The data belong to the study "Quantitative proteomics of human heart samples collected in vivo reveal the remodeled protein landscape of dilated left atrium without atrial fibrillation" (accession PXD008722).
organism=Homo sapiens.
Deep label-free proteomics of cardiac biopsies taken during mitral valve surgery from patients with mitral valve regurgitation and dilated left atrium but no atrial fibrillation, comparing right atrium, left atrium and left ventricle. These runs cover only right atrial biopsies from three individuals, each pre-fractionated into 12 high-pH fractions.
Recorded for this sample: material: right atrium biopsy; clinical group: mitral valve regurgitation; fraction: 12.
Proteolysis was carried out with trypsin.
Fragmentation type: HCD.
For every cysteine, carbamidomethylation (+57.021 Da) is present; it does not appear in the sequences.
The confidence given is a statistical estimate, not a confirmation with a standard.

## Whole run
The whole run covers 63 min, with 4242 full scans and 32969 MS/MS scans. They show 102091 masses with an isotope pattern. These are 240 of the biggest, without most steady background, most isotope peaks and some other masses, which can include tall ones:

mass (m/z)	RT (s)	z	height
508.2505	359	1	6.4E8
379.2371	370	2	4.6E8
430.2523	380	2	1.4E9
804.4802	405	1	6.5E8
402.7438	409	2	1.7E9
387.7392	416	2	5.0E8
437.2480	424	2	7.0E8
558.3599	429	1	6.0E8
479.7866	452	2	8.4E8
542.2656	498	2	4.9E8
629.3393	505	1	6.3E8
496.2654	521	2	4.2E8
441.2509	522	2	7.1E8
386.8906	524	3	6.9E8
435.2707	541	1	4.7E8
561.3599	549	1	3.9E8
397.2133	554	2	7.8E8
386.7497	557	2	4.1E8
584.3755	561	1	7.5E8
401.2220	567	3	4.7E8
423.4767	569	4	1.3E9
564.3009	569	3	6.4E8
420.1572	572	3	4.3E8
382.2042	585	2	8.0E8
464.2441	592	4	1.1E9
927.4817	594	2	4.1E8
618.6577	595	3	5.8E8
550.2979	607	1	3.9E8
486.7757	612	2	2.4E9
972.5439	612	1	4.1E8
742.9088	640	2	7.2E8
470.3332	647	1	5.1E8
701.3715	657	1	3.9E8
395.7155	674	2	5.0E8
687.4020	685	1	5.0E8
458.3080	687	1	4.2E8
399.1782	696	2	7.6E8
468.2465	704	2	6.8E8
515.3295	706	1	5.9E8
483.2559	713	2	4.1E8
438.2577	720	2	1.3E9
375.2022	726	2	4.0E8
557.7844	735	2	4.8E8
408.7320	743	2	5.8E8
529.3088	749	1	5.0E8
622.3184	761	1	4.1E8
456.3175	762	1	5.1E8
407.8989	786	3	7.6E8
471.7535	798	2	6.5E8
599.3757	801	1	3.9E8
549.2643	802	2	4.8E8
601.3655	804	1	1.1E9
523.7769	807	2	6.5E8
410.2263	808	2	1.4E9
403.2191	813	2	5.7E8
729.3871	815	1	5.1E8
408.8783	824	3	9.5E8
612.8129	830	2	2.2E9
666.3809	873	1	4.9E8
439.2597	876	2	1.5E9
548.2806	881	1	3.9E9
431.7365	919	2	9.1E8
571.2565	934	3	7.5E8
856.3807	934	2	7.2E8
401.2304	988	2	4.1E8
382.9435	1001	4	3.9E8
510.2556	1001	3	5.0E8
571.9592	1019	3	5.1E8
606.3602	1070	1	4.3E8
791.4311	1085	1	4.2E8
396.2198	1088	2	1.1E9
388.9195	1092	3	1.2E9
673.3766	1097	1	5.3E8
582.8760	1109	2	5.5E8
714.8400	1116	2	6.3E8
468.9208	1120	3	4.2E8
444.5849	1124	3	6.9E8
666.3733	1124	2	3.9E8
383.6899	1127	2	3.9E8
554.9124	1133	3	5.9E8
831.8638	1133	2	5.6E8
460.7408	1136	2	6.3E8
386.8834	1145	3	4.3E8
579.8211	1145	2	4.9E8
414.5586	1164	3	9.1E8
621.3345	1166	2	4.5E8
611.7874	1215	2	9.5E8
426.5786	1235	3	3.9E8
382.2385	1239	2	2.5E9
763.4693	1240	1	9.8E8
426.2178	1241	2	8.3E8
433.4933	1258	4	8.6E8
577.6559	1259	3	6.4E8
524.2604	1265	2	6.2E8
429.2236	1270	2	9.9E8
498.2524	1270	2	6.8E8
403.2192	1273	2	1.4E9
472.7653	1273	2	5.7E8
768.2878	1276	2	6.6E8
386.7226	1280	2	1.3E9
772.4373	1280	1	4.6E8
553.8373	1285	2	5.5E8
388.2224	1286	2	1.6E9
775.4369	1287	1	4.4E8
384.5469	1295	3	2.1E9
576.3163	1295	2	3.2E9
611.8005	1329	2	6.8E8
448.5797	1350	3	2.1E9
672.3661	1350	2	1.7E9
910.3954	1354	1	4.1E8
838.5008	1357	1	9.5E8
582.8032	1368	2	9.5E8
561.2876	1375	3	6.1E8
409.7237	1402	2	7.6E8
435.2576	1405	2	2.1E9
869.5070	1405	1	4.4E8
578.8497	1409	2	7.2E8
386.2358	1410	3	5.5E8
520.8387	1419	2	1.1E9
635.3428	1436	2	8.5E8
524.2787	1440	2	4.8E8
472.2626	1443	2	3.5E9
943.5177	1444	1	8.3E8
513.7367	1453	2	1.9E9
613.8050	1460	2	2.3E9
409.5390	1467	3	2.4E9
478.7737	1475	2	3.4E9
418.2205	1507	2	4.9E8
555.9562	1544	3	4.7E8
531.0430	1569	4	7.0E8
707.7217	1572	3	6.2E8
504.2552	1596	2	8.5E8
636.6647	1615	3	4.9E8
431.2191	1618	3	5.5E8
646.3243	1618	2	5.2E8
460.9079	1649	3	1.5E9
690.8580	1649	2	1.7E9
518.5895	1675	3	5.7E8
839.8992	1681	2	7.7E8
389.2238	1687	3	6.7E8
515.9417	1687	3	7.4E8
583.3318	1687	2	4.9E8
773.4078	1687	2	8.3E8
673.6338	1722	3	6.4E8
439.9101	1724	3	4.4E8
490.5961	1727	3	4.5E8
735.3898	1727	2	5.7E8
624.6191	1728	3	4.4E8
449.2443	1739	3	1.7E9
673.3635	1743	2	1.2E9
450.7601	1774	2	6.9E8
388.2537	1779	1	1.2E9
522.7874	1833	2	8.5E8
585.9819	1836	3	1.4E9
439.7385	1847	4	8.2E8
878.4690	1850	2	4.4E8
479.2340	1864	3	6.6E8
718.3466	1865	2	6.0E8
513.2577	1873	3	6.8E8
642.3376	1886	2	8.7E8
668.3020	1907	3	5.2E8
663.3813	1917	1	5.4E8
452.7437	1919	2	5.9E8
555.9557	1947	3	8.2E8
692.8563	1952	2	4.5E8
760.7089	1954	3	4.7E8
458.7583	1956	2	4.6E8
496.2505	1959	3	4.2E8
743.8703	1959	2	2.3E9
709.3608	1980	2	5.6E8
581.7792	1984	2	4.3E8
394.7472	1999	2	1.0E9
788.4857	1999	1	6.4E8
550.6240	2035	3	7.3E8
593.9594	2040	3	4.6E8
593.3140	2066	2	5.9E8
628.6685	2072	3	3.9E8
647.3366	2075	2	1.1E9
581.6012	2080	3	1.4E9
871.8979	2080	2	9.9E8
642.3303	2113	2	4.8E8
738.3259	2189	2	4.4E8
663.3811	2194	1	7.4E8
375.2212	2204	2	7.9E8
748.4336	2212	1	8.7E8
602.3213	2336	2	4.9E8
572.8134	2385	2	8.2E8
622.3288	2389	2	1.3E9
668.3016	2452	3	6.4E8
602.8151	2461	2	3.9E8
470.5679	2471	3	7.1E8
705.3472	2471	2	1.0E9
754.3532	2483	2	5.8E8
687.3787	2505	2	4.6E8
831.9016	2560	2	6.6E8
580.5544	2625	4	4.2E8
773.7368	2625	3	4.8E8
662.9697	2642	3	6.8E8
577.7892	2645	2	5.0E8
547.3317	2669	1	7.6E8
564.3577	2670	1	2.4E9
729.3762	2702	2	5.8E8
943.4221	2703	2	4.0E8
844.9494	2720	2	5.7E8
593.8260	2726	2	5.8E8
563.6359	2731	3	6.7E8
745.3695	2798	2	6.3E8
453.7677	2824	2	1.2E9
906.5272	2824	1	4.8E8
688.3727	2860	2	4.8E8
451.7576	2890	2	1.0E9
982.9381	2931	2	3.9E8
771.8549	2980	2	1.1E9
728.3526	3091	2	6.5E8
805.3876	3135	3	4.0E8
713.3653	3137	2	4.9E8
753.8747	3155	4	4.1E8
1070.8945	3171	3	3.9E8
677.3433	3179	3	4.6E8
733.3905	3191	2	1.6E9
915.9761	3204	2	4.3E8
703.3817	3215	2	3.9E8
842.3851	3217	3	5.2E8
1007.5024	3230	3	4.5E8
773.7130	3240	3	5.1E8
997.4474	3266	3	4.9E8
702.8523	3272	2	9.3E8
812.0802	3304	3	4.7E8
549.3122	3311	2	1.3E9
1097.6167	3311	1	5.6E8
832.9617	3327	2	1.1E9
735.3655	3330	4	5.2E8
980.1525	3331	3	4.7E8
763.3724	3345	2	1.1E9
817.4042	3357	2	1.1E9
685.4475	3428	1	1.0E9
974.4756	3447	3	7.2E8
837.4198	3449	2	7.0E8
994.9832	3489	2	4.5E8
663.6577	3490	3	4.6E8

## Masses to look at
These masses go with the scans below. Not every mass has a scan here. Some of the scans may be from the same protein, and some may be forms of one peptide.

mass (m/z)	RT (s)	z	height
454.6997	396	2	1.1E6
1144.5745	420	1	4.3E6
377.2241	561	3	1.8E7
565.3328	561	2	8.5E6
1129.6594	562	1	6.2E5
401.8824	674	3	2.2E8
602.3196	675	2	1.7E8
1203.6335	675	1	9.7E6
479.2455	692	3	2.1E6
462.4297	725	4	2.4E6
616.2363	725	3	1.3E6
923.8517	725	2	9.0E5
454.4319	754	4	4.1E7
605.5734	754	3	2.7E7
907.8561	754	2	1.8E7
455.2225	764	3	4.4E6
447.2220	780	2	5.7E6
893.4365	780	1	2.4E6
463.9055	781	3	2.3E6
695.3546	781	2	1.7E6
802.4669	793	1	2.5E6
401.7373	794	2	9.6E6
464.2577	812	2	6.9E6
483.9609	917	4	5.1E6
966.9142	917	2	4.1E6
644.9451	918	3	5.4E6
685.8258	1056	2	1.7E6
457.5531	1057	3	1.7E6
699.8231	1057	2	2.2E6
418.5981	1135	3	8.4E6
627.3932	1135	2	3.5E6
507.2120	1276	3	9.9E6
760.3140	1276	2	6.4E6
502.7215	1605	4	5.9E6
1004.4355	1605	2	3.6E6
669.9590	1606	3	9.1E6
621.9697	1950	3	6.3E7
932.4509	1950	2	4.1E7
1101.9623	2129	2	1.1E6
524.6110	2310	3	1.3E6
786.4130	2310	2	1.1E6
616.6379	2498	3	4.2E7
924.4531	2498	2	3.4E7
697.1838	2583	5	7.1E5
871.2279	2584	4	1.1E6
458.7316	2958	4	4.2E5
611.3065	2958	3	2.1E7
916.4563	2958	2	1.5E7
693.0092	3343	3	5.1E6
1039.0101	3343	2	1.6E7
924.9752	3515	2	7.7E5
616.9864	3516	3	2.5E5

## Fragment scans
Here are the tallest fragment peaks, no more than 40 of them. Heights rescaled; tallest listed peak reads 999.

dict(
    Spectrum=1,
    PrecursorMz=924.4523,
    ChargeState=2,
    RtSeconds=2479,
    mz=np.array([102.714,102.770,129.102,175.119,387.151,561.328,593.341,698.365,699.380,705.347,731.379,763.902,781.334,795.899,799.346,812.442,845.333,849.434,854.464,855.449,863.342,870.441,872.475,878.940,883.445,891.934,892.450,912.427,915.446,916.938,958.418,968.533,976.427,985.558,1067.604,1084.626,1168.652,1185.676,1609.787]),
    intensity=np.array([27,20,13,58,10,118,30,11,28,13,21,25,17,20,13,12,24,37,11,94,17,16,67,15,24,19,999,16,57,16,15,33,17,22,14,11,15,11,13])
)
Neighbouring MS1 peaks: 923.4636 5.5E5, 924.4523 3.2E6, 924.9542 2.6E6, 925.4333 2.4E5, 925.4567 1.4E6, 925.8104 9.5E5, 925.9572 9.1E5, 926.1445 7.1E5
Candidates, best first:
#1 GAEEM(ox)ETVIPVDVMRR, 99%
Protein: Parkinson disease protein 7 (PARK7, Q99497)
Annotated peaks:
892.450: precursor-CH4SO++
561.328: y4
855.449: y7-NH3
872.475: y7
175.119: y1
915.446: precursor-H2O++
968.533: y8-NH3
593.341: y10++
699.380: y12-CH4SO++
763.902: y13-CH4SO++
845.333: b8-H2O
985.558: y8
731.379: y12++
795.899: y13++
976.427: b9
863.342: b8
912.427: b9-CH4SO
958.418: b9-H2O
1168.652: y10-NH3
1067.604: y9-NH3
1609.787: b15-CH4SO
799.346: b8-CH4SO
854.464: y7-H2O
698.365: int. PVDVMR
1185.676: y10
1084.626: y9
387.151: b4

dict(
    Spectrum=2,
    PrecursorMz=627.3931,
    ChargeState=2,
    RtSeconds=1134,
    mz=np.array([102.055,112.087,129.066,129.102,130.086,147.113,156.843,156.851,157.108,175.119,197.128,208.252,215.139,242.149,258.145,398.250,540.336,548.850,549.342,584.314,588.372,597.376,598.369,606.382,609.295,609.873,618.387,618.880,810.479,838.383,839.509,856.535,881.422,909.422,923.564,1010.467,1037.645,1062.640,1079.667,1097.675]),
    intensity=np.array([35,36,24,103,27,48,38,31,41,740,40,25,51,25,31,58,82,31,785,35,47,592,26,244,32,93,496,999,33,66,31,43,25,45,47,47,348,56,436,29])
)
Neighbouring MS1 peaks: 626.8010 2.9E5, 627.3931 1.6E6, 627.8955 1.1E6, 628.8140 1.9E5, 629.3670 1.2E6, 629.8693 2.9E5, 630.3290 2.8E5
Candidates, best first:
#1 LQRGEILLRR, 99%
Protein: Prostaglandin F2 receptor negative regulator (PTGFRN, Q9P2B2)
Annotated peaks:
618.880: precursor-NH3++
175.119: y1
618.387: precursor-H2O++
1079.667: b9
540.336: b9++
398.250: b3
1062.640: b9-NH3
923.564: b8
856.535: y7
157.108: y1-H2O
112.087: Imm-R-NH3
584.314: b5
102.055: Imm-E
810.479: b7
839.509: y7-NH3
242.149: b2

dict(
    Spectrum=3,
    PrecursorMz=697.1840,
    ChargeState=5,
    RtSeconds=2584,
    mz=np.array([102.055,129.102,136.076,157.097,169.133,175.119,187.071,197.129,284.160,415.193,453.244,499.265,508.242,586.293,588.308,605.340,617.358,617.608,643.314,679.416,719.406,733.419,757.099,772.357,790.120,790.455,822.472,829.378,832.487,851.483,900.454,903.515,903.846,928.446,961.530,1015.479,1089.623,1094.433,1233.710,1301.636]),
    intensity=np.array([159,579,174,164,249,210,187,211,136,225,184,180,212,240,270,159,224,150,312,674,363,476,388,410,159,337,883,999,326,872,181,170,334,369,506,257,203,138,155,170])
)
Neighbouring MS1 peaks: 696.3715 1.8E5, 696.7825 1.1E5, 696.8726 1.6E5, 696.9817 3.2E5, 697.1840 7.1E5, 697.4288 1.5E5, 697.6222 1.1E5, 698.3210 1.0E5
Candidates, best first:
#1 RSPGTSGEGVSPVITVRPVNVTAEKEVSTGTVLR with an M+2 precursor, 90%
Protein: Filamin-A-interacting protein 1 (FILIP1, Q7Z7B0)
Annotated peaks:
829.378: b9
822.472: y23+++
851.483: y24+++
129.102: int. GV-CO
961.530: y9
733.419: y7
772.357: b8
757.099: y21+++
928.446: b10
719.406: y20+++
790.455: y22+++ isotope
903.846: y26+++ isotope
832.487: y8
643.314: b7
1015.479: b11
169.133: int. PV-CO
586.293: b6
415.193: b9++
508.242: b11++
197.129: int. PV
175.119: y1
1089.623: y10
187.071: int. GE
900.454: a10
499.265: b5
903.515: y26+++
157.097: int. GV
790.120: y22+++
102.055: Imm-E
284.160: int. VSP

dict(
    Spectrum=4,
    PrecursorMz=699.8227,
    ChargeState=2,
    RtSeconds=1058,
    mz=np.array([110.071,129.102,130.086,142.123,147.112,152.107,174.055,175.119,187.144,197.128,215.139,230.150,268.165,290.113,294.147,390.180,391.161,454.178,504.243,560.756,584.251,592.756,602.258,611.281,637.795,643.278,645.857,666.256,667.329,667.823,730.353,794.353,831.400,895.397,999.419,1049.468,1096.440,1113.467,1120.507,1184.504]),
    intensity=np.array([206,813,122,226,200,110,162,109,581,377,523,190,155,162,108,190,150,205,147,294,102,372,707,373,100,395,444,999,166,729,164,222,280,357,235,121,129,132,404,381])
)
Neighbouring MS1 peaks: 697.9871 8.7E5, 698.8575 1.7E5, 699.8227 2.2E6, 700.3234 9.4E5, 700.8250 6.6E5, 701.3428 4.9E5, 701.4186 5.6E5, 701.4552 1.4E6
Candidates, best first:
#1 LTAW(diox)TKPDCM(ox)K, 90%
Protein: Serpin B9 (SERPINB9, P50453)
Annotated peaks:
666.256: y5
129.102: y1-H2O
667.823: precursor-CH4SO++
602.258: y5-CH4SO
187.144: a2
215.139: b2
1120.507: y9-CH4SO
643.278: y10++
1184.504: y9
197.128: b2-H2O
611.281: y10-CH4SO++
592.756: y9++
895.397: y7
560.756: y9-CH4SO++
831.400: y7-CH4SO
794.353: y6
454.178: y3
147.112: y1
230.150: y2-CH4SO
390.180: y3-CH4SO
730.353: y6-CH4SO
290.113: int. AW(diox)
268.165: b3-H2O
391.161: int. TAW(diox)
504.243: b4
1113.467: y8
1096.440: y8-NH3
130.086: y1-NH3
1049.468: y8-CH4SO
294.147: y2

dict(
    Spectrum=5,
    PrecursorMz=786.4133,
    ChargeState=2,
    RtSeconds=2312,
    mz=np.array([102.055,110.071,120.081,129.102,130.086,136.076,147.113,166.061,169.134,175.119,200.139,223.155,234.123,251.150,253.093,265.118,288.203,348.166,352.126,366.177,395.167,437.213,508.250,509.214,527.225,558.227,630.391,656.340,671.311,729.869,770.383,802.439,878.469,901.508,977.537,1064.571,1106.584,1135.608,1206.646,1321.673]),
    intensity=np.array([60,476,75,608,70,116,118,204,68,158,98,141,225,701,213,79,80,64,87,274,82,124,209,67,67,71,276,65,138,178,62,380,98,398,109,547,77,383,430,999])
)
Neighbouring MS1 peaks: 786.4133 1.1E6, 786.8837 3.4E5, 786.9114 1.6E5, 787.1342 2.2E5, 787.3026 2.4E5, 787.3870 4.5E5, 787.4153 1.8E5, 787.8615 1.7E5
Candidates, best first:
#1 LHDAAYVGDLQTLR, 99%
Protein: Ankyrin repeat and SOCS box protein 1 (ASB1, Q9Y576)
Annotated peaks:
1321.673: y12
251.150: b2
1064.571: y9
110.071: Imm-H
1206.646: y11
901.508: y8
1135.608: y10
802.439: y7
630.391: y5
366.177: b3
253.093: int. HD
508.250: b5
729.869: y13++
175.119: y1
223.155: a2
671.311: b6
437.213: b4
136.076: Imm-Y
395.167: int. HDAA
288.203: y2
348.166: b3-H2O
770.383: b7

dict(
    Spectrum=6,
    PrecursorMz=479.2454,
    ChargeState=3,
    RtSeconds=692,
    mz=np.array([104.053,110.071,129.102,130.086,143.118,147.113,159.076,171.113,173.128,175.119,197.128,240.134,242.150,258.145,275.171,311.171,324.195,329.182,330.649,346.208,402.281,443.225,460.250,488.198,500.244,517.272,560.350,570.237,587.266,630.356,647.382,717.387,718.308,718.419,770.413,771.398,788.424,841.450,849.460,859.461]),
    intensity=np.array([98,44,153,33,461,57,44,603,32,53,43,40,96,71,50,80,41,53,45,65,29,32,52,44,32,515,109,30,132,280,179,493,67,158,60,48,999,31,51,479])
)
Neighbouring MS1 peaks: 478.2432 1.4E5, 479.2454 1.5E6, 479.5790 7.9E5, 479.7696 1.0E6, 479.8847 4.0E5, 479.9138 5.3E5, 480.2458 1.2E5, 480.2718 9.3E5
Candidates, best first:
#1 KEDDVMASGTVKR, 99%
Protein: Filamin-A-interacting protein 1 (FILIP1, Q7Z7B0)
Annotated peaks:
630.356: y6-NH3
647.382: y6
718.419: y7
587.266: b5
560.350: y5
104.053: Imm-M
258.145: b2
718.308: b6
175.119: y1
849.460: y8
488.198: b4
324.195: y6++
240.134: b2-H2O
570.237: b5-NH3
402.281: y3

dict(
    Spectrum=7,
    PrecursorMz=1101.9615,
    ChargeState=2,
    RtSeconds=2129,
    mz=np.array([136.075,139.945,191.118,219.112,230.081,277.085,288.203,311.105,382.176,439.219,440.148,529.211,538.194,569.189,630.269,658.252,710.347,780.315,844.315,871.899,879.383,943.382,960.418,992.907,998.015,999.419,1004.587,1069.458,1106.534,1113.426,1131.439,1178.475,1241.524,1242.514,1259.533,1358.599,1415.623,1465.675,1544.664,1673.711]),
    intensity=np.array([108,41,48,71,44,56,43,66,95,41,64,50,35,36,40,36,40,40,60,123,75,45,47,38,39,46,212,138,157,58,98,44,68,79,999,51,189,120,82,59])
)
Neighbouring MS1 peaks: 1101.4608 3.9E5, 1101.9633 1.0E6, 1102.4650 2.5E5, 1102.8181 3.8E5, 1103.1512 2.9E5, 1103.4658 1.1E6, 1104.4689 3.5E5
Candidates, best first:
#1 AFYM(ox)EEGVPYCERDYEK with an M+1 precursor, 99%
Protein: PDZ and LIM domain protein 7 (PDLIM7, Q9NR12)
Annotated peaks:
1259.533: y9
1415.623: y11
1069.458: precursor-CH4SO++
136.075: Imm-Y
382.176: b3
1544.664: y12
1242.514: y9-NH3
879.383: b8-CH4SO
219.112: b2
1241.524: y9-H2O
311.105: int. YM(ox)
440.148: int. YM(ox)E
844.315: b7
1673.711: y13
277.085: int. M(ox)E
1358.599: y10
529.211: b4
191.118: a2
999.419: y7
943.382: b8
439.219: y3
630.269: y9++
780.315: b7-CH4SO
710.347: y5
658.252: b5
569.189: int. YM(ox)EE

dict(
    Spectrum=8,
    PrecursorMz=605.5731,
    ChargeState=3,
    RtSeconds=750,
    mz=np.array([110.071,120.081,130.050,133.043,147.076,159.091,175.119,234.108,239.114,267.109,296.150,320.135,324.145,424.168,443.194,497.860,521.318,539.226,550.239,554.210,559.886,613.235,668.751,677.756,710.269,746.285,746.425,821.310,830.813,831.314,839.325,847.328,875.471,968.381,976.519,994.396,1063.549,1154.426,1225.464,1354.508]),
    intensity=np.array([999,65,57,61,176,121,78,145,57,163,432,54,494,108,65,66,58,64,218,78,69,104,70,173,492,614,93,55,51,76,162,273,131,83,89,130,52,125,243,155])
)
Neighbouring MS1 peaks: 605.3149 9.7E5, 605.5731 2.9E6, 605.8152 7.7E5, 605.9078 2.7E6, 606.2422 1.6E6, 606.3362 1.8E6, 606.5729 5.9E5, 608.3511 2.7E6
Candidates, best first:
#1 HWHEACFHCSQCR, 99%
Protein: Four and a half LIM domains protein 2 (FHL2, Q14192)
Annotated peaks:
110.071: Imm-H
746.285: y11++
324.145: b2
710.269: y5
296.150: a2
847.328: y6
1225.464: y9
550.239: y4
677.756: y10++
267.109: y4-NH3++
839.325: y12++
1354.508: y10
994.396: y7
1154.426: y8
159.091: Imm-W
424.168: y6++
613.235: y9++
968.381: b7
175.119: y1
831.314: y12-NH3++ isotope
668.751: y10-H2O++
559.886: y12+++
497.860: y11+++
443.194: b3-H2O
120.081: Imm-F
133.043: Imm-C(cam)
821.310: b6
830.813: y12-NH3++

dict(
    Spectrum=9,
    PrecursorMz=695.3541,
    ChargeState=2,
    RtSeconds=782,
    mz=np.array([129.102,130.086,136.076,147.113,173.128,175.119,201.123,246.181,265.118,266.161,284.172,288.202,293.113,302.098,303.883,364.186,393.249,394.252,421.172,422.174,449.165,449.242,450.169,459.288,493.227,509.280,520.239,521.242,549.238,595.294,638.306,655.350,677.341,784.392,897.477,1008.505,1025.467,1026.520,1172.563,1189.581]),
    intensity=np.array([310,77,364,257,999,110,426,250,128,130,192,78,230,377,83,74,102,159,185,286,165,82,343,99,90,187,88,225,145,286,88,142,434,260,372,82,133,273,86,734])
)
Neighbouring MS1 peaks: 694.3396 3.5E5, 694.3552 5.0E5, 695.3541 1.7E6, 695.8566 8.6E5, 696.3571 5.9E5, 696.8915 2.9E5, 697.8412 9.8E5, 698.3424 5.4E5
Candidates, best first:
#1 TVYELENEKHK, 99%
Protein: Filamin-A-interacting protein 1 (FILIP1, Q7Z7B0)
Annotated peaks:
173.128: a2
1189.581: y9
201.123: b2
897.477: y7
136.076: Imm-Y
129.102: y1-H2O
595.294: y9++
1026.520: y8
784.392: y6
147.113: y1
293.113: int. YE
284.172: y2
394.252: y3-H2O
655.350: y5
266.161: y2-H2O
265.118: int. YE-CO
493.227: b4
1172.563: y9-NH3
449.242: y7++
1008.505: y8-H2O
130.086: y1-NH3
364.186: b3

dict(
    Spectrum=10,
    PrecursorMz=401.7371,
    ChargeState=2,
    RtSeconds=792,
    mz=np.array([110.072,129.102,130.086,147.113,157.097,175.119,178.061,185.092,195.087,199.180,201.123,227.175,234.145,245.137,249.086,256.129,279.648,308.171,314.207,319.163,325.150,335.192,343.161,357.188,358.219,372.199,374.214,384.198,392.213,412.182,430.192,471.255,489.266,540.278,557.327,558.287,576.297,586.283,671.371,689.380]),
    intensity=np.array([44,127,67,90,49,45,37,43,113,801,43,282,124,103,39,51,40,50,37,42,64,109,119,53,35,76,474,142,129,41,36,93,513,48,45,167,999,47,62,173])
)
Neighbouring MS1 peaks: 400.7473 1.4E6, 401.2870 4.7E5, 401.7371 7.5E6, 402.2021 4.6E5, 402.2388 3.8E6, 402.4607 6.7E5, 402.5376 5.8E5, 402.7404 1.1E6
Candidates, best first:
#1 LLSPGTSK, 99%
Protein: Intersectin-1 (ITSN1, Q15811)
Annotated peaks:
576.297: y6
199.180: a2
489.266: y5
227.175: b2
689.380: y7
558.287: y6-H2O
392.213: y4
129.102: y1-H2O
234.145: y2
343.161: int. SPGT
335.192: y3
245.137: y5++
471.255: y5-H2O
147.113: y1
130.086: y1-NH3
671.371: y7-H2O
256.129: int. PGT
157.097: int. SP-CO
201.123: int. LS
185.092: int. SP
279.648: y6-H2O++
314.207: b3

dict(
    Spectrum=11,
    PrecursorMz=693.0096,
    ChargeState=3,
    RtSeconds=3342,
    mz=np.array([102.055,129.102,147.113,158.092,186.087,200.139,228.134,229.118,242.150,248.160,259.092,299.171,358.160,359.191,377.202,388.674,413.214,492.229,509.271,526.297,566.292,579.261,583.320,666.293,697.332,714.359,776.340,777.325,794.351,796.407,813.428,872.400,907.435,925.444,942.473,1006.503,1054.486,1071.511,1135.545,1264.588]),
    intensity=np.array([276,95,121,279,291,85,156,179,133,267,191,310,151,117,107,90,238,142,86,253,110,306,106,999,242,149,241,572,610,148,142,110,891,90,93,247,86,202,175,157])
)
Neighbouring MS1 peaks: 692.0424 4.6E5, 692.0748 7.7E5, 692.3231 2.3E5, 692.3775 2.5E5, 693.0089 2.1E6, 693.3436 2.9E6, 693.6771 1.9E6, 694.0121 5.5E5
Candidates, best first:
#1 NALNIGMVEEVLQSSDETK, 99%
Protein: Ethylmalonyl-CoA decarboxylase (ECHDC1, Q9NTX5)
Annotated peaks:
666.293: y6
907.435: y8
794.351: y7
777.325: y7-NH3
299.171: b3
579.261: y5
186.087: b2
158.092: a2
102.055: Imm-E
248.160: y2
526.297: b5
1006.503: y9
697.332: b7-NH3
776.340: y7-H2O
413.214: b4
1071.511: b10
259.092: int. EE
229.118: int. VE
1135.545: y10
1264.588: y11
228.134: int. LN
358.160: int. VEE
714.359: b7
796.407: b8-NH3
492.229: y4
813.428: b8
242.150: int. LQ
147.113: y1
359.191: y3-H2O
566.292: b6-NH3
377.202: y3
583.320: b6
129.102: y1-H2O
942.473: b9
388.674: y7-H2O++
925.444: b9-NH3
509.271: b5-NH3
1054.486: b10-NH3
200.139: int. LN-CO

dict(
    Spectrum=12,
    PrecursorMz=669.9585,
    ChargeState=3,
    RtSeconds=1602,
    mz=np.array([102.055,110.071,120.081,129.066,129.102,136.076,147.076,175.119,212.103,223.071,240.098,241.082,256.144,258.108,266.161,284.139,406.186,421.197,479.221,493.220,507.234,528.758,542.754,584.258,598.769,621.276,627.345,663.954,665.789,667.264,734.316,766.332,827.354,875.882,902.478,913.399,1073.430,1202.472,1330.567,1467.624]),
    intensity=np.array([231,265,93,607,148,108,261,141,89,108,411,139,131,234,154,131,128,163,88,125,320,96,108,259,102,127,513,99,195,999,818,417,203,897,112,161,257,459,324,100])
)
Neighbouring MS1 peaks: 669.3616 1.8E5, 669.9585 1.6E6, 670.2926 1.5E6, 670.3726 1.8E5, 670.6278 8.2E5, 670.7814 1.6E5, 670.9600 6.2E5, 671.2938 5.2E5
Candidates, best first:
#1 EQPWHKECFVCTACR, 99%
Protein: Four and a half LIM domains protein 2 (FHL2, Q14192)
Annotated peaks:
667.264: y5
875.882: y13++
734.316: y11++
1202.472: y9
766.332: y6
240.098: b2-H2O
1330.567: y10
507.234: y4
110.071: Imm-H
584.258: y13+++
1073.430: y8
258.108: b2
102.055: a1
827.354: y12++
665.789: y10++
421.197: int. PWH
913.399: y7
266.161: int. HK
175.119: y1
241.082: b2-NH3
284.139: int. PW
256.144: int. PW-CO
406.186: y3
1467.624: y11
663.954: precursor-H2O+++
120.081: Imm-F

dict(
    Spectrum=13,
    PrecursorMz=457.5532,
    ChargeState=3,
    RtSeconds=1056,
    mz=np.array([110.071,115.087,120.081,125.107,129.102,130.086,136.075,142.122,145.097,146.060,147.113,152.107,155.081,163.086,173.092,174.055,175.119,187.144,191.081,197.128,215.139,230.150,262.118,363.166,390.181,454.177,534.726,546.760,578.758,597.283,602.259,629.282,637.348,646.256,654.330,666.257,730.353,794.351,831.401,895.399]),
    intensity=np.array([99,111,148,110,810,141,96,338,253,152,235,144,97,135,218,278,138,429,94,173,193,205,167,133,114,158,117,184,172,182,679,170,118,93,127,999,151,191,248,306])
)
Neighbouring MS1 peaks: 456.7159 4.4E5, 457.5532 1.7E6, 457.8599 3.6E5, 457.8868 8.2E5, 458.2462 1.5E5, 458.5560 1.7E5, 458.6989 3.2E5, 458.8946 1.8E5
Relative to scan 4, this peptide measures about 27.99 Da lighter. The peaks in common include scan 4's b2, y1, y3, y5, y6 and y7. Moved by the same mass, divided by the ion's charge: that scan's y9++ to 578.758, y10++ to 629.282.
Candidates, best first:
#1 LTAW(kyn)TKPDCM(ox)K, 90%
Protein: Serpin B9 (SERPINB9, P50453)
Annotated peaks:
666.257: y5
129.102: y1-H2O
602.259: y5-CH4SO
187.144: a2
895.399: y7
831.401: y7-CH4SO
147.113: y1
230.150: y2-CH4SO
215.139: b2
794.351: y6
546.760: y9-CH4SO++
597.283: y10-CH4SO++
197.128: b2-H2O
578.758: y9++
629.282: y10++
454.177: y3
730.353: y6-CH4SO
130.086: y1-NH3
363.166: int. TAW(kyn)
534.726: y8-NH3++
390.181: y3-CH4SO

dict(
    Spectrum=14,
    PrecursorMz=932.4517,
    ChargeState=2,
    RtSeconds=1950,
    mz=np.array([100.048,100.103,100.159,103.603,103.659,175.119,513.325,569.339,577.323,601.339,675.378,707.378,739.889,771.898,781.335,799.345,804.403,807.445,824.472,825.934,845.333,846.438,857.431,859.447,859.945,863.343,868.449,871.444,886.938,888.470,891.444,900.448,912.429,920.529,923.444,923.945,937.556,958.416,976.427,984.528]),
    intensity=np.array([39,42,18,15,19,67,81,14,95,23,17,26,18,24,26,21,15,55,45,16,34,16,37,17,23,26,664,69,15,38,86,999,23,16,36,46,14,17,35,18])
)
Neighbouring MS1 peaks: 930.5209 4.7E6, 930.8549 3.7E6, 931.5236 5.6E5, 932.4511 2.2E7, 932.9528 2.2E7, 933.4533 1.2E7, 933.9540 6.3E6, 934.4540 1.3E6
Relative to scan 1, the neutral mass is about 16.00 Da heavier. Recurring here: that scan's b8, b9 and y1. Shifted by that mass, divided by the ion's charge: that scan's y4 to 577.323, y7 to 888.470, y10++ to 601.339.
Candidates, best first:
#1 GAEEM(ox)ETVIPVDVM(ox)RR, 90%
Protein: Parkinson disease protein 7 (PARK7, Q99497)
Annotated peaks:
900.448: precursor-CH4SO++
577.323: y4
513.325: y4-CH4SO
871.444: y7-NH3
175.119: y1
923.945: precursor-H2O++ isotope
824.472: y7-CH4SO
888.470: y7
923.444: precursor-H2O++
976.427: b9
845.333: b8-H2O
863.343: b8
601.339: y10++
912.429: b9-CH4SO
799.345: b8-CH4SO
984.528: y8-NH3
958.416: b9-H2O
569.339: y10-CH4SO++
937.556: y8-CH4SO

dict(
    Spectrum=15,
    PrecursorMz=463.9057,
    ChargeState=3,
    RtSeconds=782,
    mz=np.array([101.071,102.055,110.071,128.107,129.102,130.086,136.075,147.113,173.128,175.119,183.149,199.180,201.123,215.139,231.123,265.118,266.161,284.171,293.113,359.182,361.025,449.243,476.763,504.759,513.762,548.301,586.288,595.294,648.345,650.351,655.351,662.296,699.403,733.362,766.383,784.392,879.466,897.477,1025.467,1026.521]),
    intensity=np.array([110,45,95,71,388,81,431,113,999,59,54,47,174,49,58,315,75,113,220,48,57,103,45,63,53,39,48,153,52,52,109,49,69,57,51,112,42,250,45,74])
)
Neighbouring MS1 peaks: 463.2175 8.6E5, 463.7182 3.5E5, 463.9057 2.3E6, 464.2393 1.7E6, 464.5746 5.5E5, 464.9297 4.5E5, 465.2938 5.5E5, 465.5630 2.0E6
Same neutral mass as scan 9, in a different charge state and at about the same time. The peaks in common include that scan's y1, y2, y5, y6, y7, y7++, y8 and y9++.
Candidates, best first:
#1 TVYELENEKHK, 99%
Protein: Filamin-A-interacting protein 1 (FILIP1, Q7Z7B0)
Annotated peaks:
173.128: a2
136.075: Imm-Y
129.102: y1-H2O
265.118: int. YE-CO
897.477: y7
293.113: int. YE
201.123: b2
595.294: y9++
147.113: y1
284.171: y2
784.392: y6
655.351: y5
449.243: y7++
110.071: Imm-H
130.086: y1-NH3
266.161: y2-H2O
1026.521: y8
504.759: y8-H2O++
513.762: y8++
766.383: y6-H2O
586.288: y9-H2O++
102.055: Imm-E
879.466: y7-H2O

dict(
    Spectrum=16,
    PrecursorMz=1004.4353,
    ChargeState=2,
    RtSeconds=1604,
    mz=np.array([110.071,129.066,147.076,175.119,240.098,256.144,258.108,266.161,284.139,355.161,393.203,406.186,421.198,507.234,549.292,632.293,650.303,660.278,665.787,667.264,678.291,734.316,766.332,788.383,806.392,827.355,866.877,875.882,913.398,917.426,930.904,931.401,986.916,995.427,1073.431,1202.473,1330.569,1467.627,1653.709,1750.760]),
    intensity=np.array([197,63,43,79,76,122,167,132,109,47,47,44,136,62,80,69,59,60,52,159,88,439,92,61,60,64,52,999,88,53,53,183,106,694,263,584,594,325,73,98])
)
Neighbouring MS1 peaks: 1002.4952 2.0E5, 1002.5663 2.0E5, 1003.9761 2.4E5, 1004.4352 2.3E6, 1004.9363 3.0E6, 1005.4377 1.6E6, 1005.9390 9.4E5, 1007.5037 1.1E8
The same neutral mass as scan 12, at another charge and at about the same time. The peaks in common include scan 12's y8, y9, y10, y10++, y11, y11++, y12++ and y13++.
Candidates, best first:
#1 EQPWHKECFVCTACR, 99%
Protein: Four and a half LIM domains protein 2 (FHL2, Q14192)
Annotated peaks:
875.882: y13++
995.427: precursor-H2O++
1330.569: y10
1202.473: y9
734.316: y11++
1467.627: y11
1073.431: y8
110.071: Imm-H
931.401: y14-NH3++
258.108: b2
667.264: y5
421.198: int. PWH
266.161: int. HK
256.144: int. PW-CO
284.139: int. PW
1750.760: y13
766.332: y6
913.398: y7
549.292: int. PWHK
175.119: y1
240.098: b2-H2O
1653.709: y12
827.355: y12++
507.234: y4
788.383: b6-H2O
806.392: b6
930.904: y14-H2O++
917.426: b7-H2O
866.877: y13-H2O++
665.787: y10++
355.161: b3
406.186: y3

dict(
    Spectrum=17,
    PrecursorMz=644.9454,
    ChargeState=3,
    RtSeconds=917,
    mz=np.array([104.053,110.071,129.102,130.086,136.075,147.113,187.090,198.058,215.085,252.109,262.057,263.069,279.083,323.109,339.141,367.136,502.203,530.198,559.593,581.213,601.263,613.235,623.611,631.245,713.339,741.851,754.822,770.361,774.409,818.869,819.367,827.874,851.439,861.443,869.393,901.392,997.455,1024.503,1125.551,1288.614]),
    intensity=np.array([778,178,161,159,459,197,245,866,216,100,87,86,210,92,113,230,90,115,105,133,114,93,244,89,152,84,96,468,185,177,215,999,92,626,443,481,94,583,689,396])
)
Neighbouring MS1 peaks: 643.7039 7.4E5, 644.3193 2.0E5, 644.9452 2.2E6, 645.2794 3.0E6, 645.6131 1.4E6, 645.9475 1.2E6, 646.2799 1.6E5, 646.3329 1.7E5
Candidates, best first:
#1 MM(ox)N(deam)GGHYTYSENRVEK, 95%
Protein: Parkinson disease protein 7 (PARK7, Q99497)
Annotated peaks:
827.874: y14++
104.053: Imm-M
1125.551: y9
861.443: y7
1024.503: y8
901.392: y15++
770.361: y13++
136.075: Imm-Y
869.393: y15-CH4SO++
1288.614: y10
623.611: precursor-CH4SO+++
367.136: int. N(deam)GGH
215.085: b2-CH4SO
819.367: y14-NH3++
279.083: b2
147.113: y1
774.409: y6
110.071: Imm-H
818.869: y14-H2O++
129.102: y1-H2O
130.086: y1-NH3
713.339: y11++
581.213: b6-CH4SO
601.263: y15+++
252.109: int. GGH
323.109: b6++
263.069: int. M(ox)N(deam)
741.851: y12++

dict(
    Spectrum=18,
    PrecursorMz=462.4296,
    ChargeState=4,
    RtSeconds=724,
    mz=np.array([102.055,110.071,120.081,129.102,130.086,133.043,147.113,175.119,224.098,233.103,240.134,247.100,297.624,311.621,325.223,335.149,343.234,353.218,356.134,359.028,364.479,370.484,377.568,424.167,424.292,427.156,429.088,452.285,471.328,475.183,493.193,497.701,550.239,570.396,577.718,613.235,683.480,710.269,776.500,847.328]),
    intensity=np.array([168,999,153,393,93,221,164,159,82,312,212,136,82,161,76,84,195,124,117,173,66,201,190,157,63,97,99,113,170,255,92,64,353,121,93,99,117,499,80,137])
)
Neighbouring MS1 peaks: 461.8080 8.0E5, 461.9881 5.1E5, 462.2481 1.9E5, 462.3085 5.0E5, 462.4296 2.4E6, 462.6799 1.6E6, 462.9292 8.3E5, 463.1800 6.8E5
Against scan 8, this peptide measures about 31.99 Da heavier. The peaks in common include scan 8's y1, y4, y5, y6, y6++ and y9++. Moved by the same mass: that scan's b2 to 356.134.
Candidates, best first:
#1 HW(diox)HEACFHCSQCR, 90%
Protein: Four and a half LIM domains protein 2 (FHL2, Q14192)
Annotated peaks:
110.071: Imm-H
710.269: y5
550.239: y4
475.183: b3-H2O
133.043: Imm-C(cam)
102.055: Imm-E
311.621: b4++
175.119: y1
424.167: y6++
120.081: Imm-F
847.328: y6
247.100: b3++
356.134: b2
613.235: y9++
427.156: b6++
577.718: y8++
493.193: b3
335.149: y2
497.701: y7++

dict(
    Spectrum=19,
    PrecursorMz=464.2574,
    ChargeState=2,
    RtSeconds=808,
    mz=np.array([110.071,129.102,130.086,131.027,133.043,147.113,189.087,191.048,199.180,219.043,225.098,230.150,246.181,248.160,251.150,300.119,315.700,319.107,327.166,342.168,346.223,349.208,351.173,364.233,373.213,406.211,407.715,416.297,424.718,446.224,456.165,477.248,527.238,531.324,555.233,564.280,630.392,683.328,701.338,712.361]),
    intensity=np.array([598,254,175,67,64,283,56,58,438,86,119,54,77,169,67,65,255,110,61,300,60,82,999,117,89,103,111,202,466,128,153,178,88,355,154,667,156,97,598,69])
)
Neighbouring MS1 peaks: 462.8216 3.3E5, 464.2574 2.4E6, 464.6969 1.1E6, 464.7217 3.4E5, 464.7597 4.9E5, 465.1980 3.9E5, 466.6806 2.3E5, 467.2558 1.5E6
Candidates, best first:
#1 LIHSACVK, 99%
Protein: Quinone oxidoreductase (CRYZ, Q08257)
Annotated peaks:
351.173: y6++
564.280: y5
110.071: Imm-H
701.338: y6
199.180: a2
342.168: y6-H2O++
147.113: y1
129.102: y1-H2O
477.248: y4
130.086: y1-NH3
456.165: int. HSAC
225.098: int. HS
364.233: b3
407.715: y7++
319.107: int. SAC
406.211: y3
683.328: y6-H2O
246.181: y2
251.150: int. IH
133.043: Imm-C(cam)
346.223: b3-H2O

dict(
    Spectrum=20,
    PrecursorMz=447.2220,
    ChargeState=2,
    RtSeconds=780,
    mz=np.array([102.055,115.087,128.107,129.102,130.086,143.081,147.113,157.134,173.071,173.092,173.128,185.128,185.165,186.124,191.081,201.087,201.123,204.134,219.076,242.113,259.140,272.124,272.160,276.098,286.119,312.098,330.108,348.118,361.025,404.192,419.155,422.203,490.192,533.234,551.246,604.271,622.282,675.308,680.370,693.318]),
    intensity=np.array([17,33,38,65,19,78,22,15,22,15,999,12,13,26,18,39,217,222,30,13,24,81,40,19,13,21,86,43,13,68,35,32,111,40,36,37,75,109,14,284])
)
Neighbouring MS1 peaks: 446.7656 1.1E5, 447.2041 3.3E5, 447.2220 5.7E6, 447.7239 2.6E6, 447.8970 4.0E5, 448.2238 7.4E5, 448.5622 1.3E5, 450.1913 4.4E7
Candidates, best first:
#1 SLAAQM(ox)EK, 90%
Protein: CWF19-like protein 2 (CWF19L2, Q2TBE0)
Annotated peaks:
173.128: a2
693.318: y6
201.123: b2
675.308: y6-H2O
143.081: int. AA
622.282: y5
129.102: y1-H2O
272.160: b3
533.234: y4-H2O
604.271: y5-H2O
551.246: y4
115.087: int. AA-CO
147.113: y1
130.086: y1-NH3
276.098: int. QM(ox)
102.055: Imm-E
157.134: int. LA-CO
185.128: int. LA

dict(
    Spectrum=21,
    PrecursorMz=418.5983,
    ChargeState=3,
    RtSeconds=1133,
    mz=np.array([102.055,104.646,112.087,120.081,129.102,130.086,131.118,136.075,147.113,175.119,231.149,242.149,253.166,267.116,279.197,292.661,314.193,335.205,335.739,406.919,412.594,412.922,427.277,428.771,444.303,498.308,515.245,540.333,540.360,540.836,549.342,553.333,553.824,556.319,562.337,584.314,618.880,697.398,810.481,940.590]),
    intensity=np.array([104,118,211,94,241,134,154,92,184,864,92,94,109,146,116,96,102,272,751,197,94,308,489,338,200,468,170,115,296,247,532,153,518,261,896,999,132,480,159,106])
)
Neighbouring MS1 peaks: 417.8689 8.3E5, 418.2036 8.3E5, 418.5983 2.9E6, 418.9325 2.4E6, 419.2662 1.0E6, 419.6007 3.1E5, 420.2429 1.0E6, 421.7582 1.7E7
Same neutral mass as scan 2, in a different charge state and at about the same time. Shared peaks include scan 2's b2, b5, b7, b9++ and y1.
Candidates, best first:
#1 LQRGEILLRR, 99%
Protein: Prostaglandin F2 receptor negative regulator (PTGFRN, Q9P2B2)
Annotated peaks:
584.314: b5
562.337: y9-NH3++
175.119: y1
335.739: y5++
427.277: y3-NH3
697.398: b6
498.308: y8-NH3++
428.771: y7++
412.922: precursor-NH3+++
540.360: y4-NH3
556.319: a5
112.087: Imm-R-NH3
444.303: y3
810.481: b7
279.197: y4++
540.333: b9++
102.055: Imm-E
314.193: y2-NH3
292.661: b5++
242.149: b2
412.594: precursor-H2O+++

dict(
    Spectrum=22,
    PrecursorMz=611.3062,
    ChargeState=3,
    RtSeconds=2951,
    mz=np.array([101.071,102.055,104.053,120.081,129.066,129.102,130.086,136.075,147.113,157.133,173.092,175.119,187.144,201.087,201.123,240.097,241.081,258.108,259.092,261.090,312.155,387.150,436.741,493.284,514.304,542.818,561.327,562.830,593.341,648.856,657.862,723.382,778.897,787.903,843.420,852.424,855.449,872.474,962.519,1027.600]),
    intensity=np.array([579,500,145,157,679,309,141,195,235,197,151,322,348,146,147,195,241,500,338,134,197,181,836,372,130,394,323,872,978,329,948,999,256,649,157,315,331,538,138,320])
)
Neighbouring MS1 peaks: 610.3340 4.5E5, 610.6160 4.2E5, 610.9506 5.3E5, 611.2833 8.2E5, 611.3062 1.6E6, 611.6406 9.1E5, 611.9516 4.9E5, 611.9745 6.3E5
Relative to scan 1, this peptide measures about 15.99 Da lighter. The peaks in common include scan 1's b4, y1, y4, y7 and y10++. Shifted by that mass, divided by the ion's charge: scan 1's y12++ to 723.382, y13++ to 787.903.
Candidates, best first:
#1 GAEEMETVIPVDVMRR, 99%
Protein: Parkinson disease protein 7 (PARK7, Q99497)
Annotated peaks:
723.382: y12++
593.341: y10++
657.862: y11++
436.741: y7++
129.066: b2
787.903: y13++
101.071: a2
872.474: y7
102.055: Imm-E
258.108: b3
542.818: y9++
493.284: y8++
259.092: int. EE
855.449: y7-NH3
648.856: y11-H2O++
561.327: y4
175.119: y1
852.424: y14++
778.897: y13-H2O++
241.081: int. EE-H2O
312.155: int. PVD
240.097: b3-H2O
387.150: b4
843.420: y14-H2O++
173.092: int. AE-CO
201.123: int. TV
201.087: int. AE
104.053: Imm-M
261.090: int. EM

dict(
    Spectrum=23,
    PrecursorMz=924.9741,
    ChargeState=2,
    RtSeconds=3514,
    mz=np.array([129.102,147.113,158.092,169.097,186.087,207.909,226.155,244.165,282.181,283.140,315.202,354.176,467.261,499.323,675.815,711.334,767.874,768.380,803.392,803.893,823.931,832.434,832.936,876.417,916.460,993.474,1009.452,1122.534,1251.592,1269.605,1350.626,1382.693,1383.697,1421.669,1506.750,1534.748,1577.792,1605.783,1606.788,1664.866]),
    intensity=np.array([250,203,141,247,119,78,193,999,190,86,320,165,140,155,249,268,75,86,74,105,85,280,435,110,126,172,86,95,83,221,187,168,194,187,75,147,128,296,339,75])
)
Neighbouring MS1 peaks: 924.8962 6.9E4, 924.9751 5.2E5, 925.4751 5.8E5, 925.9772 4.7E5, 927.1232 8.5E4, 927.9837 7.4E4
Candidates, best first:
#1 NAPAIIFIDELDAIAPK with a calcium ion in place of two protons (+37.947 Da); the site is not settled, 90%
Protein: Transitional endoplasmic reticulum ATPase (VCP, P55072)
Annotated peaks:
244.165: y2
832.936: y15++ isotope
1606.788: b15 isotope
315.202: y3
1605.783: b15
832.434: y15++
129.102: y1-H2O
169.097: int. AP
1269.605: y11
147.113: y1
1383.697: y12 isotope
226.155: y2-H2O
282.181: int. PAI
1350.626: b12
1421.669: b13
993.474: b9
1382.693: y12
354.176: b4
499.323: y5
1534.748: b14
158.092: a2
467.261: b5
1577.792: a15
916.460: precursor-NH3++
186.087: b2
1009.452: y9
283.140: b3
1251.592: y11-H2O
1506.750: a14

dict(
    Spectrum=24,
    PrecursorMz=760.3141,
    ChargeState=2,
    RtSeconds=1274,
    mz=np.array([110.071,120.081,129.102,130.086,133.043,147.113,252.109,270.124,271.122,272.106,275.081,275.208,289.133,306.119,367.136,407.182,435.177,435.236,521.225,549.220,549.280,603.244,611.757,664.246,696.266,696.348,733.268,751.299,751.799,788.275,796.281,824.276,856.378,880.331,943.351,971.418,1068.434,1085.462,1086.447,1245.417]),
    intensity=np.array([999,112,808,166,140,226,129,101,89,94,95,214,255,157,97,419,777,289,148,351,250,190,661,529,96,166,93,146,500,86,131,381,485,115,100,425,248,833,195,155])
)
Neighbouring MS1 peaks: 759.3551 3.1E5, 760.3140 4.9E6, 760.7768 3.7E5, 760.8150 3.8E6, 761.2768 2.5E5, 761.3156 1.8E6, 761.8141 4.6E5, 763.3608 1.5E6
Candidates, best first:
#1 (pyro)-QWHNDCFNCKK, 99%
Protein: Four and a half LIM domains protein 2 (FHL2, Q14192)
Annotated peaks:
110.071: Imm-H
129.102: y1-H2O
435.177: b3
611.757: y9++
664.246: b5
751.799: precursor-NH3++
856.378: y6
407.182: a3
824.276: b6
549.220: b4
435.236: y3
289.133: int. CK
549.280: y4
147.113: y1
275.208: y2
603.244: y9-NH3++
130.086: y1-NH3
696.348: y5
1245.417: b9
521.225: a4
133.043: Imm-C(cam)
796.281: a6
252.109: int. HN
120.081: Imm-F
270.124: a2
367.136: int. HND
275.081: int. NC

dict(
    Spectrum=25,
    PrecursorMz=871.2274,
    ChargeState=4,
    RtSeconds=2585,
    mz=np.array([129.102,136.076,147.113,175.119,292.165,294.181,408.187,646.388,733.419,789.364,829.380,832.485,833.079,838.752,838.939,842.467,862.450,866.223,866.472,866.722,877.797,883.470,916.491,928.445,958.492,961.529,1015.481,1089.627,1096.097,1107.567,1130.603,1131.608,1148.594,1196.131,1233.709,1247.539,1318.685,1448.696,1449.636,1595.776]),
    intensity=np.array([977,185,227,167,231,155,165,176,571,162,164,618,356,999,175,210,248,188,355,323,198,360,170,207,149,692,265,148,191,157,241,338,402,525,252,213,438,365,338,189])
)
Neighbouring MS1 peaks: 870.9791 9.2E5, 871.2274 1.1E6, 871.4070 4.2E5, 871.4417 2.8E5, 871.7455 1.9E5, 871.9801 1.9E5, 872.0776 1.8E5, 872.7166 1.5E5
Candidates, best first:
#1 RSPGTSGEGVSPVITVRPVNVTAEKEVSTGTVLR with an M+2 precursor, 90%
Protein: Filamin-A-interacting protein 1 (FILIP1, Q7Z7B0)
Annotated peaks:
961.529: y9
832.485: y8
733.419: y7
1196.131: b24++
883.470: b26+++
866.472: precursor-NH3++++
1131.608: b23++
866.722: precursor-NH3++++ isotope
1015.481: b11
928.445: b10
1096.097: b22++
866.223: precursor-H2O++++
646.388: y6
916.491: b27+++
175.119: y1
829.380: b9
1089.627: y10

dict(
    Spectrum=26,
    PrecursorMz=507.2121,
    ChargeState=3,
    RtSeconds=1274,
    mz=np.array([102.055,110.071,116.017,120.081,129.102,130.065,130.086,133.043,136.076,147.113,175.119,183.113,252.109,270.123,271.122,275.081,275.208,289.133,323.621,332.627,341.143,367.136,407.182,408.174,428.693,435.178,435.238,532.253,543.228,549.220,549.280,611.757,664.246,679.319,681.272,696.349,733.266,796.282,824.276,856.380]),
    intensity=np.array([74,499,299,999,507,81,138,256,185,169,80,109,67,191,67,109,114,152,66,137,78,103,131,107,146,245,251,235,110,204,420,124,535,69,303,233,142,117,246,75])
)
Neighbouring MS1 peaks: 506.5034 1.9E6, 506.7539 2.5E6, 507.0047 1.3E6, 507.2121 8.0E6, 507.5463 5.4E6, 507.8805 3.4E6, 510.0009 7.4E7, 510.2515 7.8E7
The same neutral mass as scan 24, in a different charge state and at about the same time. Recurring here: scan 24's b6, y1, y2, y3, y4, y5, y6 and y9++.
Candidates, best first:
#1 (pyro)-QWHNDCFNCKK, 99%
Protein: Four and a half LIM domains protein 2 (FHL2, Q14192)
Annotated peaks:
120.081: Imm-F
664.246: b5
129.102: y1-H2O
110.071: Imm-H
549.280: y4
133.043: Imm-C(cam)
435.238: y3
824.276: b6
435.178: b3
532.253: y4-NH3
696.349: y5
549.220: b4
270.123: a2
147.113: y1
289.133: int. CK
428.693: y6++
130.086: y1-NH3
332.627: b5++
407.182: a3
611.757: y9++
796.282: a6
275.208: y2
543.228: y8++
275.081: int. NC
408.174: y9+++
367.136: int. HND
856.380: y6
679.319: y5-NH3
252.109: int. HN
323.621: b5-H2O++

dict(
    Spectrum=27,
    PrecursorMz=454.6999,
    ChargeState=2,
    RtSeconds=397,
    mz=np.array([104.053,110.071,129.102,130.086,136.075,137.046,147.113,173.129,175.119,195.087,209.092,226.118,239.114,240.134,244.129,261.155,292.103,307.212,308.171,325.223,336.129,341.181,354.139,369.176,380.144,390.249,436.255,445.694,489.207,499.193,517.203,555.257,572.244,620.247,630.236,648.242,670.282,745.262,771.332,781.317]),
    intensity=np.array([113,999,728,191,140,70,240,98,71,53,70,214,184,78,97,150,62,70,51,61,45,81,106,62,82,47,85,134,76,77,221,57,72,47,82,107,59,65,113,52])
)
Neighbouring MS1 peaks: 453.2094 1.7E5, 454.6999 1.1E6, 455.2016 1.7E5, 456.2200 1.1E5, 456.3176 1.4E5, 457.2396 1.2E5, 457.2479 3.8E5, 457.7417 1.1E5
Candidates, best first:
#1 HTDYMNK, 99%
Protein: Filamin-A-interacting protein 1 (FILIP1, Q7Z7B0)
Annotated peaks:
110.071: Imm-H
129.102: y1-H2O
147.113: y1
517.203: b4
130.086: y1-NH3
239.114: b2
261.155: y2
136.075: Imm-Y
445.694: precursor-H2O++
104.053: Imm-M
771.332: y6
648.242: b5
354.139: b3
244.129: y2-NH3
380.144: int. TDY
630.236: b5-H2O
499.193: b4-H2O
489.207: a4
745.262: b6-NH3
670.282: y5
555.257: y4
620.247: a5
336.129: b3-H2O

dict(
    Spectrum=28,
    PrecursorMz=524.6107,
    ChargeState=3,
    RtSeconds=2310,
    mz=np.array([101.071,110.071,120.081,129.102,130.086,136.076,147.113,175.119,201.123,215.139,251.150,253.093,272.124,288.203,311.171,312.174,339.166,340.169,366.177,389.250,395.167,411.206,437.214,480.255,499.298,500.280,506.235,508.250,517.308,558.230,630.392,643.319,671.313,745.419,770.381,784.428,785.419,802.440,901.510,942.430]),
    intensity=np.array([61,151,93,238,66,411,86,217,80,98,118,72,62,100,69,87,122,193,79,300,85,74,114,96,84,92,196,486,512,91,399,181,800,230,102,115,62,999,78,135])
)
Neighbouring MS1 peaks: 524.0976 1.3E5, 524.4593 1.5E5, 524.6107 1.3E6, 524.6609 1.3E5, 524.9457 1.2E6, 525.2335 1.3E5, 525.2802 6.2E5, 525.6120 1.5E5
The same neutral mass as scan 5, at another charge and at about the same time. Shared peaks include that scan's b5, b6, b7, y1, y2, y5, y7 and y8.
Candidates, best first:
#1 LHDAAYVGDLQTLR, 99%
Protein: Ankyrin repeat and SOCS box protein 1 (ASB1, Q9Y576)
Annotated peaks:
802.440: y7
671.313: b6
517.308: y4
508.250: b5
136.076: Imm-Y
630.392: y5
389.250: y3
745.419: y6
175.119: y1
643.319: a6
110.071: Imm-H
942.430: b9
251.150: b2
784.428: y7-H2O
437.214: b4
770.381: b7
288.203: y2
215.139: int. TL
480.255: a5
500.280: y4-NH3
395.167: int. HDAA
499.298: y4-H2O
366.177: b3
901.510: y8
253.093: int. HD
272.124: int. VGD
785.419: y7-NH3
101.071: Imm-Q

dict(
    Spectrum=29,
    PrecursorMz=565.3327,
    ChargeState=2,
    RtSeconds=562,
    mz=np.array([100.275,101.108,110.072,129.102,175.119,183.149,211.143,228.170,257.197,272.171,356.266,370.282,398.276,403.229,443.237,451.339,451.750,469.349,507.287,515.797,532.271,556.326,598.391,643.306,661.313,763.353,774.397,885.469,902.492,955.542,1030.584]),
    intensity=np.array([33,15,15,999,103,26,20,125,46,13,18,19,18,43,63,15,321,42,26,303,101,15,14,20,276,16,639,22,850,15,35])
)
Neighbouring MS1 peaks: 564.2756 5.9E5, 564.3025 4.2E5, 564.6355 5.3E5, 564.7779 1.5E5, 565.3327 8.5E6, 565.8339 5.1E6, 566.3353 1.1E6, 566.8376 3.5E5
Candidates, best first:
#1 VKKLEEVER, 99%
Protein: Eukaryotic translation initiation factor 3 subunit A (EIF3A, Q14152)
Annotated peaks:
902.492: y7
774.397: y6
451.750: y7++
515.797: y8++
661.313: y5
228.170: b2
175.119: y1
532.271: y4
443.237: y7-NH3++
257.197: int. KK
403.229: y3
469.349: b4
1030.584: y8
507.287: y8-NH3++
885.469: y7-NH3
211.143: b2-NH3
643.306: y5-H2O
370.282: int. KKL
356.266: b3
451.339: b4-H2O
101.108: Imm-K
556.326: precursor-H2O++
955.542: b8
598.391: b5

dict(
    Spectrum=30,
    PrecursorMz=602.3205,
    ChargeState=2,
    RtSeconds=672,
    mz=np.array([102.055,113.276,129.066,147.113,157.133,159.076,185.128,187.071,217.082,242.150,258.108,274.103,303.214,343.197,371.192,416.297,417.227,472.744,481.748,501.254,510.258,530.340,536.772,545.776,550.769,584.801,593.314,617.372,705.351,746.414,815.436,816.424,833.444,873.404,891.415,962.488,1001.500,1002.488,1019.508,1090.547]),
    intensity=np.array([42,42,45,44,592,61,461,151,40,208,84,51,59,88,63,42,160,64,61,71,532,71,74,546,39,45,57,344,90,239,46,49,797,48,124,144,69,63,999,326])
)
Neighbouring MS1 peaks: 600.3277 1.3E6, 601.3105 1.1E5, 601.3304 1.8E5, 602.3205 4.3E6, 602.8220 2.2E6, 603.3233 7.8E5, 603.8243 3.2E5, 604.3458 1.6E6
Candidates, best first:
#1 LAGESESNLRK, 99%
Protein: Transitional endoplasmic reticulum ATPase (VCP, P55072)
Annotated peaks:
1019.508: y9
833.444: y7
157.133: a2
545.776: y10++
510.258: y9++
185.128: b2
617.372: y5
1090.547: y10
746.414: y6
242.150: b3
417.227: y7++
187.071: int. GE
962.488: y8
343.197: a4
258.108: int. AGE
536.772: y10-H2O++
530.340: y4
501.254: y9-H2O++
1001.500: y9-H2O
472.744: y8-H2O++
371.192: b4
1002.488: y9-NH3
481.748: y8++
159.076: int. GE-CO
303.214: y2
593.314: precursor-H2O++
274.103: int. GES
816.424: y7-NH3
815.436: y7-H2O
129.066: int. AG
147.113: y1
416.297: y3
102.055: Imm-E
217.082: int. ES

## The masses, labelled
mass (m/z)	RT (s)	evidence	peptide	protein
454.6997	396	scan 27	HTDYMNK	FILIP1
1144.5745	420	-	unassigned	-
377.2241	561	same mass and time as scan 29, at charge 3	VKKLEEVER	EIF3A
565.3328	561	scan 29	VKKLEEVER	EIF3A
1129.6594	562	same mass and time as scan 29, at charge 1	VKKLEEVER	EIF3A
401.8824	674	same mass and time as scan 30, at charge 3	LAGESESNLRK	VCP
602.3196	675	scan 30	LAGESESNLRK	VCP
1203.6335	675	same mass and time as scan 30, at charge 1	LAGESESNLRK	VCP
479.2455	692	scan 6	KEDDVMASGTVKR	FILIP1
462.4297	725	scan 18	HW(diox)HEACFHCSQCR	FHL2
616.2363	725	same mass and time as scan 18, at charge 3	HW(diox)HEACFHCSQCR	FHL2
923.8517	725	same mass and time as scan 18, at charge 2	HW(diox)HEACFHCSQCR	FHL2
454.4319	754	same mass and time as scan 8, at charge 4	HWHEACFHCSQCR	FHL2
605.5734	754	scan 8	HWHEACFHCSQCR	FHL2
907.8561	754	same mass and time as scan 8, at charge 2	HWHEACFHCSQCR	FHL2
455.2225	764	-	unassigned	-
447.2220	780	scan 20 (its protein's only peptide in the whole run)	SLAAQM(ox)EK	CWF19L2 (rests on one peptide)
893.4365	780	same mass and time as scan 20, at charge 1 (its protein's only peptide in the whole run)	SLAAQM(ox)EK	CWF19L2 (rests on one peptide)
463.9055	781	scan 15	TVYELENEKHK	FILIP1
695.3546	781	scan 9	TVYELENEKHK	FILIP1
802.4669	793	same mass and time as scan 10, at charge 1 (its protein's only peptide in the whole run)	LLSPGTSK	ITSN1 (rests on one peptide)
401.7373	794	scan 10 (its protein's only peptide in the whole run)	LLSPGTSK	ITSN1 (rests on one peptide)
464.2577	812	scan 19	LIHSACVK	CRYZ
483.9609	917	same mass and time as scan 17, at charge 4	MM(ox)N(deam)GGHYTYSENRVEK	PARK7
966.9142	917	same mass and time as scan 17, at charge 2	MM(ox)N(deam)GGHYTYSENRVEK	PARK7
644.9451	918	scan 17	MM(ox)N(deam)GGHYTYSENRVEK	PARK7
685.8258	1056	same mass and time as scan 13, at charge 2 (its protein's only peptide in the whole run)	LTAW(kyn)TKPDCM(ox)K	SERPINB9 (rests on one peptide)
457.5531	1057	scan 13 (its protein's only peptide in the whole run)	LTAW(kyn)TKPDCM(ox)K	SERPINB9 (rests on one peptide)
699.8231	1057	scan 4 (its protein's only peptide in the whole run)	LTAW(diox)TKPDCM(ox)K	SERPINB9 (rests on one peptide)
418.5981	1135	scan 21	LQRGEILLRR	PTGFRN
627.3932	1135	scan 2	LQRGEILLRR	PTGFRN
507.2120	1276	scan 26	(pyro)-QWHNDCFNCKK	FHL2
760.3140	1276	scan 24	(pyro)-QWHNDCFNCKK	FHL2
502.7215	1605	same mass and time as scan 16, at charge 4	EQPWHKECFVCTACR	FHL2
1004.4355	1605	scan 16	EQPWHKECFVCTACR	FHL2
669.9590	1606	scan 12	EQPWHKECFVCTACR	FHL2
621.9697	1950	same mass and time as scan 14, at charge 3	GAEEM(ox)ETVIPVDVM(ox)RR	PARK7
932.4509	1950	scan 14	GAEEM(ox)ETVIPVDVM(ox)RR	PARK7
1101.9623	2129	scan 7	AFYM(ox)EEGVPYCERDYEK with an M+1 precursor	PDLIM7
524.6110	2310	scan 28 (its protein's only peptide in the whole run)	LHDAAYVGDLQTLR	ASB1 (rests on one peptide)
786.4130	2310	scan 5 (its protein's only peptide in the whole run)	LHDAAYVGDLQTLR	ASB1 (rests on one peptide)
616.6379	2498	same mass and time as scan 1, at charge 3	GAEEM(ox)ETVIPVDVMRR	PARK7
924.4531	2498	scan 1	GAEEM(ox)ETVIPVDVMRR	PARK7
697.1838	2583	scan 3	RSPGTSGEGVSPVITVRPVNVTAEKEVSTGTVLR with an M+2 precursor	FILIP1
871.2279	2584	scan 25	RSPGTSGEGVSPVITVRPVNVTAEKEVSTGTVLR with an M+2 precursor	FILIP1
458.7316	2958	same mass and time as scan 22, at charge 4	GAEEMETVIPVDVMRR	PARK7
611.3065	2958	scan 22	GAEEMETVIPVDVMRR	PARK7
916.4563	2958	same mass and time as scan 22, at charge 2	GAEEMETVIPVDVMRR	PARK7
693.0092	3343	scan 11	NALNIGMVEEVLQSSDETK	ECHDC1
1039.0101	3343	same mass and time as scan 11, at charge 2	NALNIGMVEEVLQSSDETK	ECHDC1
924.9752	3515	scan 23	NAPAIIFIDELDAIAPK and a calcium ion in place of two protons (+37.947 Da), position not fixed by the fragments	VCP
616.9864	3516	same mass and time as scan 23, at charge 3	NAPAIIFIDELDAIAPK plus a calcium ion in place of two protons (+37.947 Da), site not determined	VCP

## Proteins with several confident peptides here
- Scans 1, 14, 17 and 22: 2 peptides of Parkinson disease protein 7 (PARK7, Q99497). These scans cover residues 13-28 and 133-148 of its 189 residues.
- Scans 3, 6, 9, 15, 25 and 27: 4 peptides of Filamin-A-interacting protein 1 (FILIP1, Q7Z7B0). These scans cover residues 45-57, 179-196 and 1077-1110 of its 1213 residues.
- Scans 8, 12, 16, 18, 24 and 26: 3 peptides of Four and a half LIM domains protein 2 (FHL2, Q14192). These scans cover residues 60-72, 178-192 and 243-253 of its 279 residues.
- Scans 23 and 30: 2 peptides of Transitional endoplasmic reticulum ATPase (VCP, P55072). These scans cover residues 278-288 and 296-312 of its 806 residues.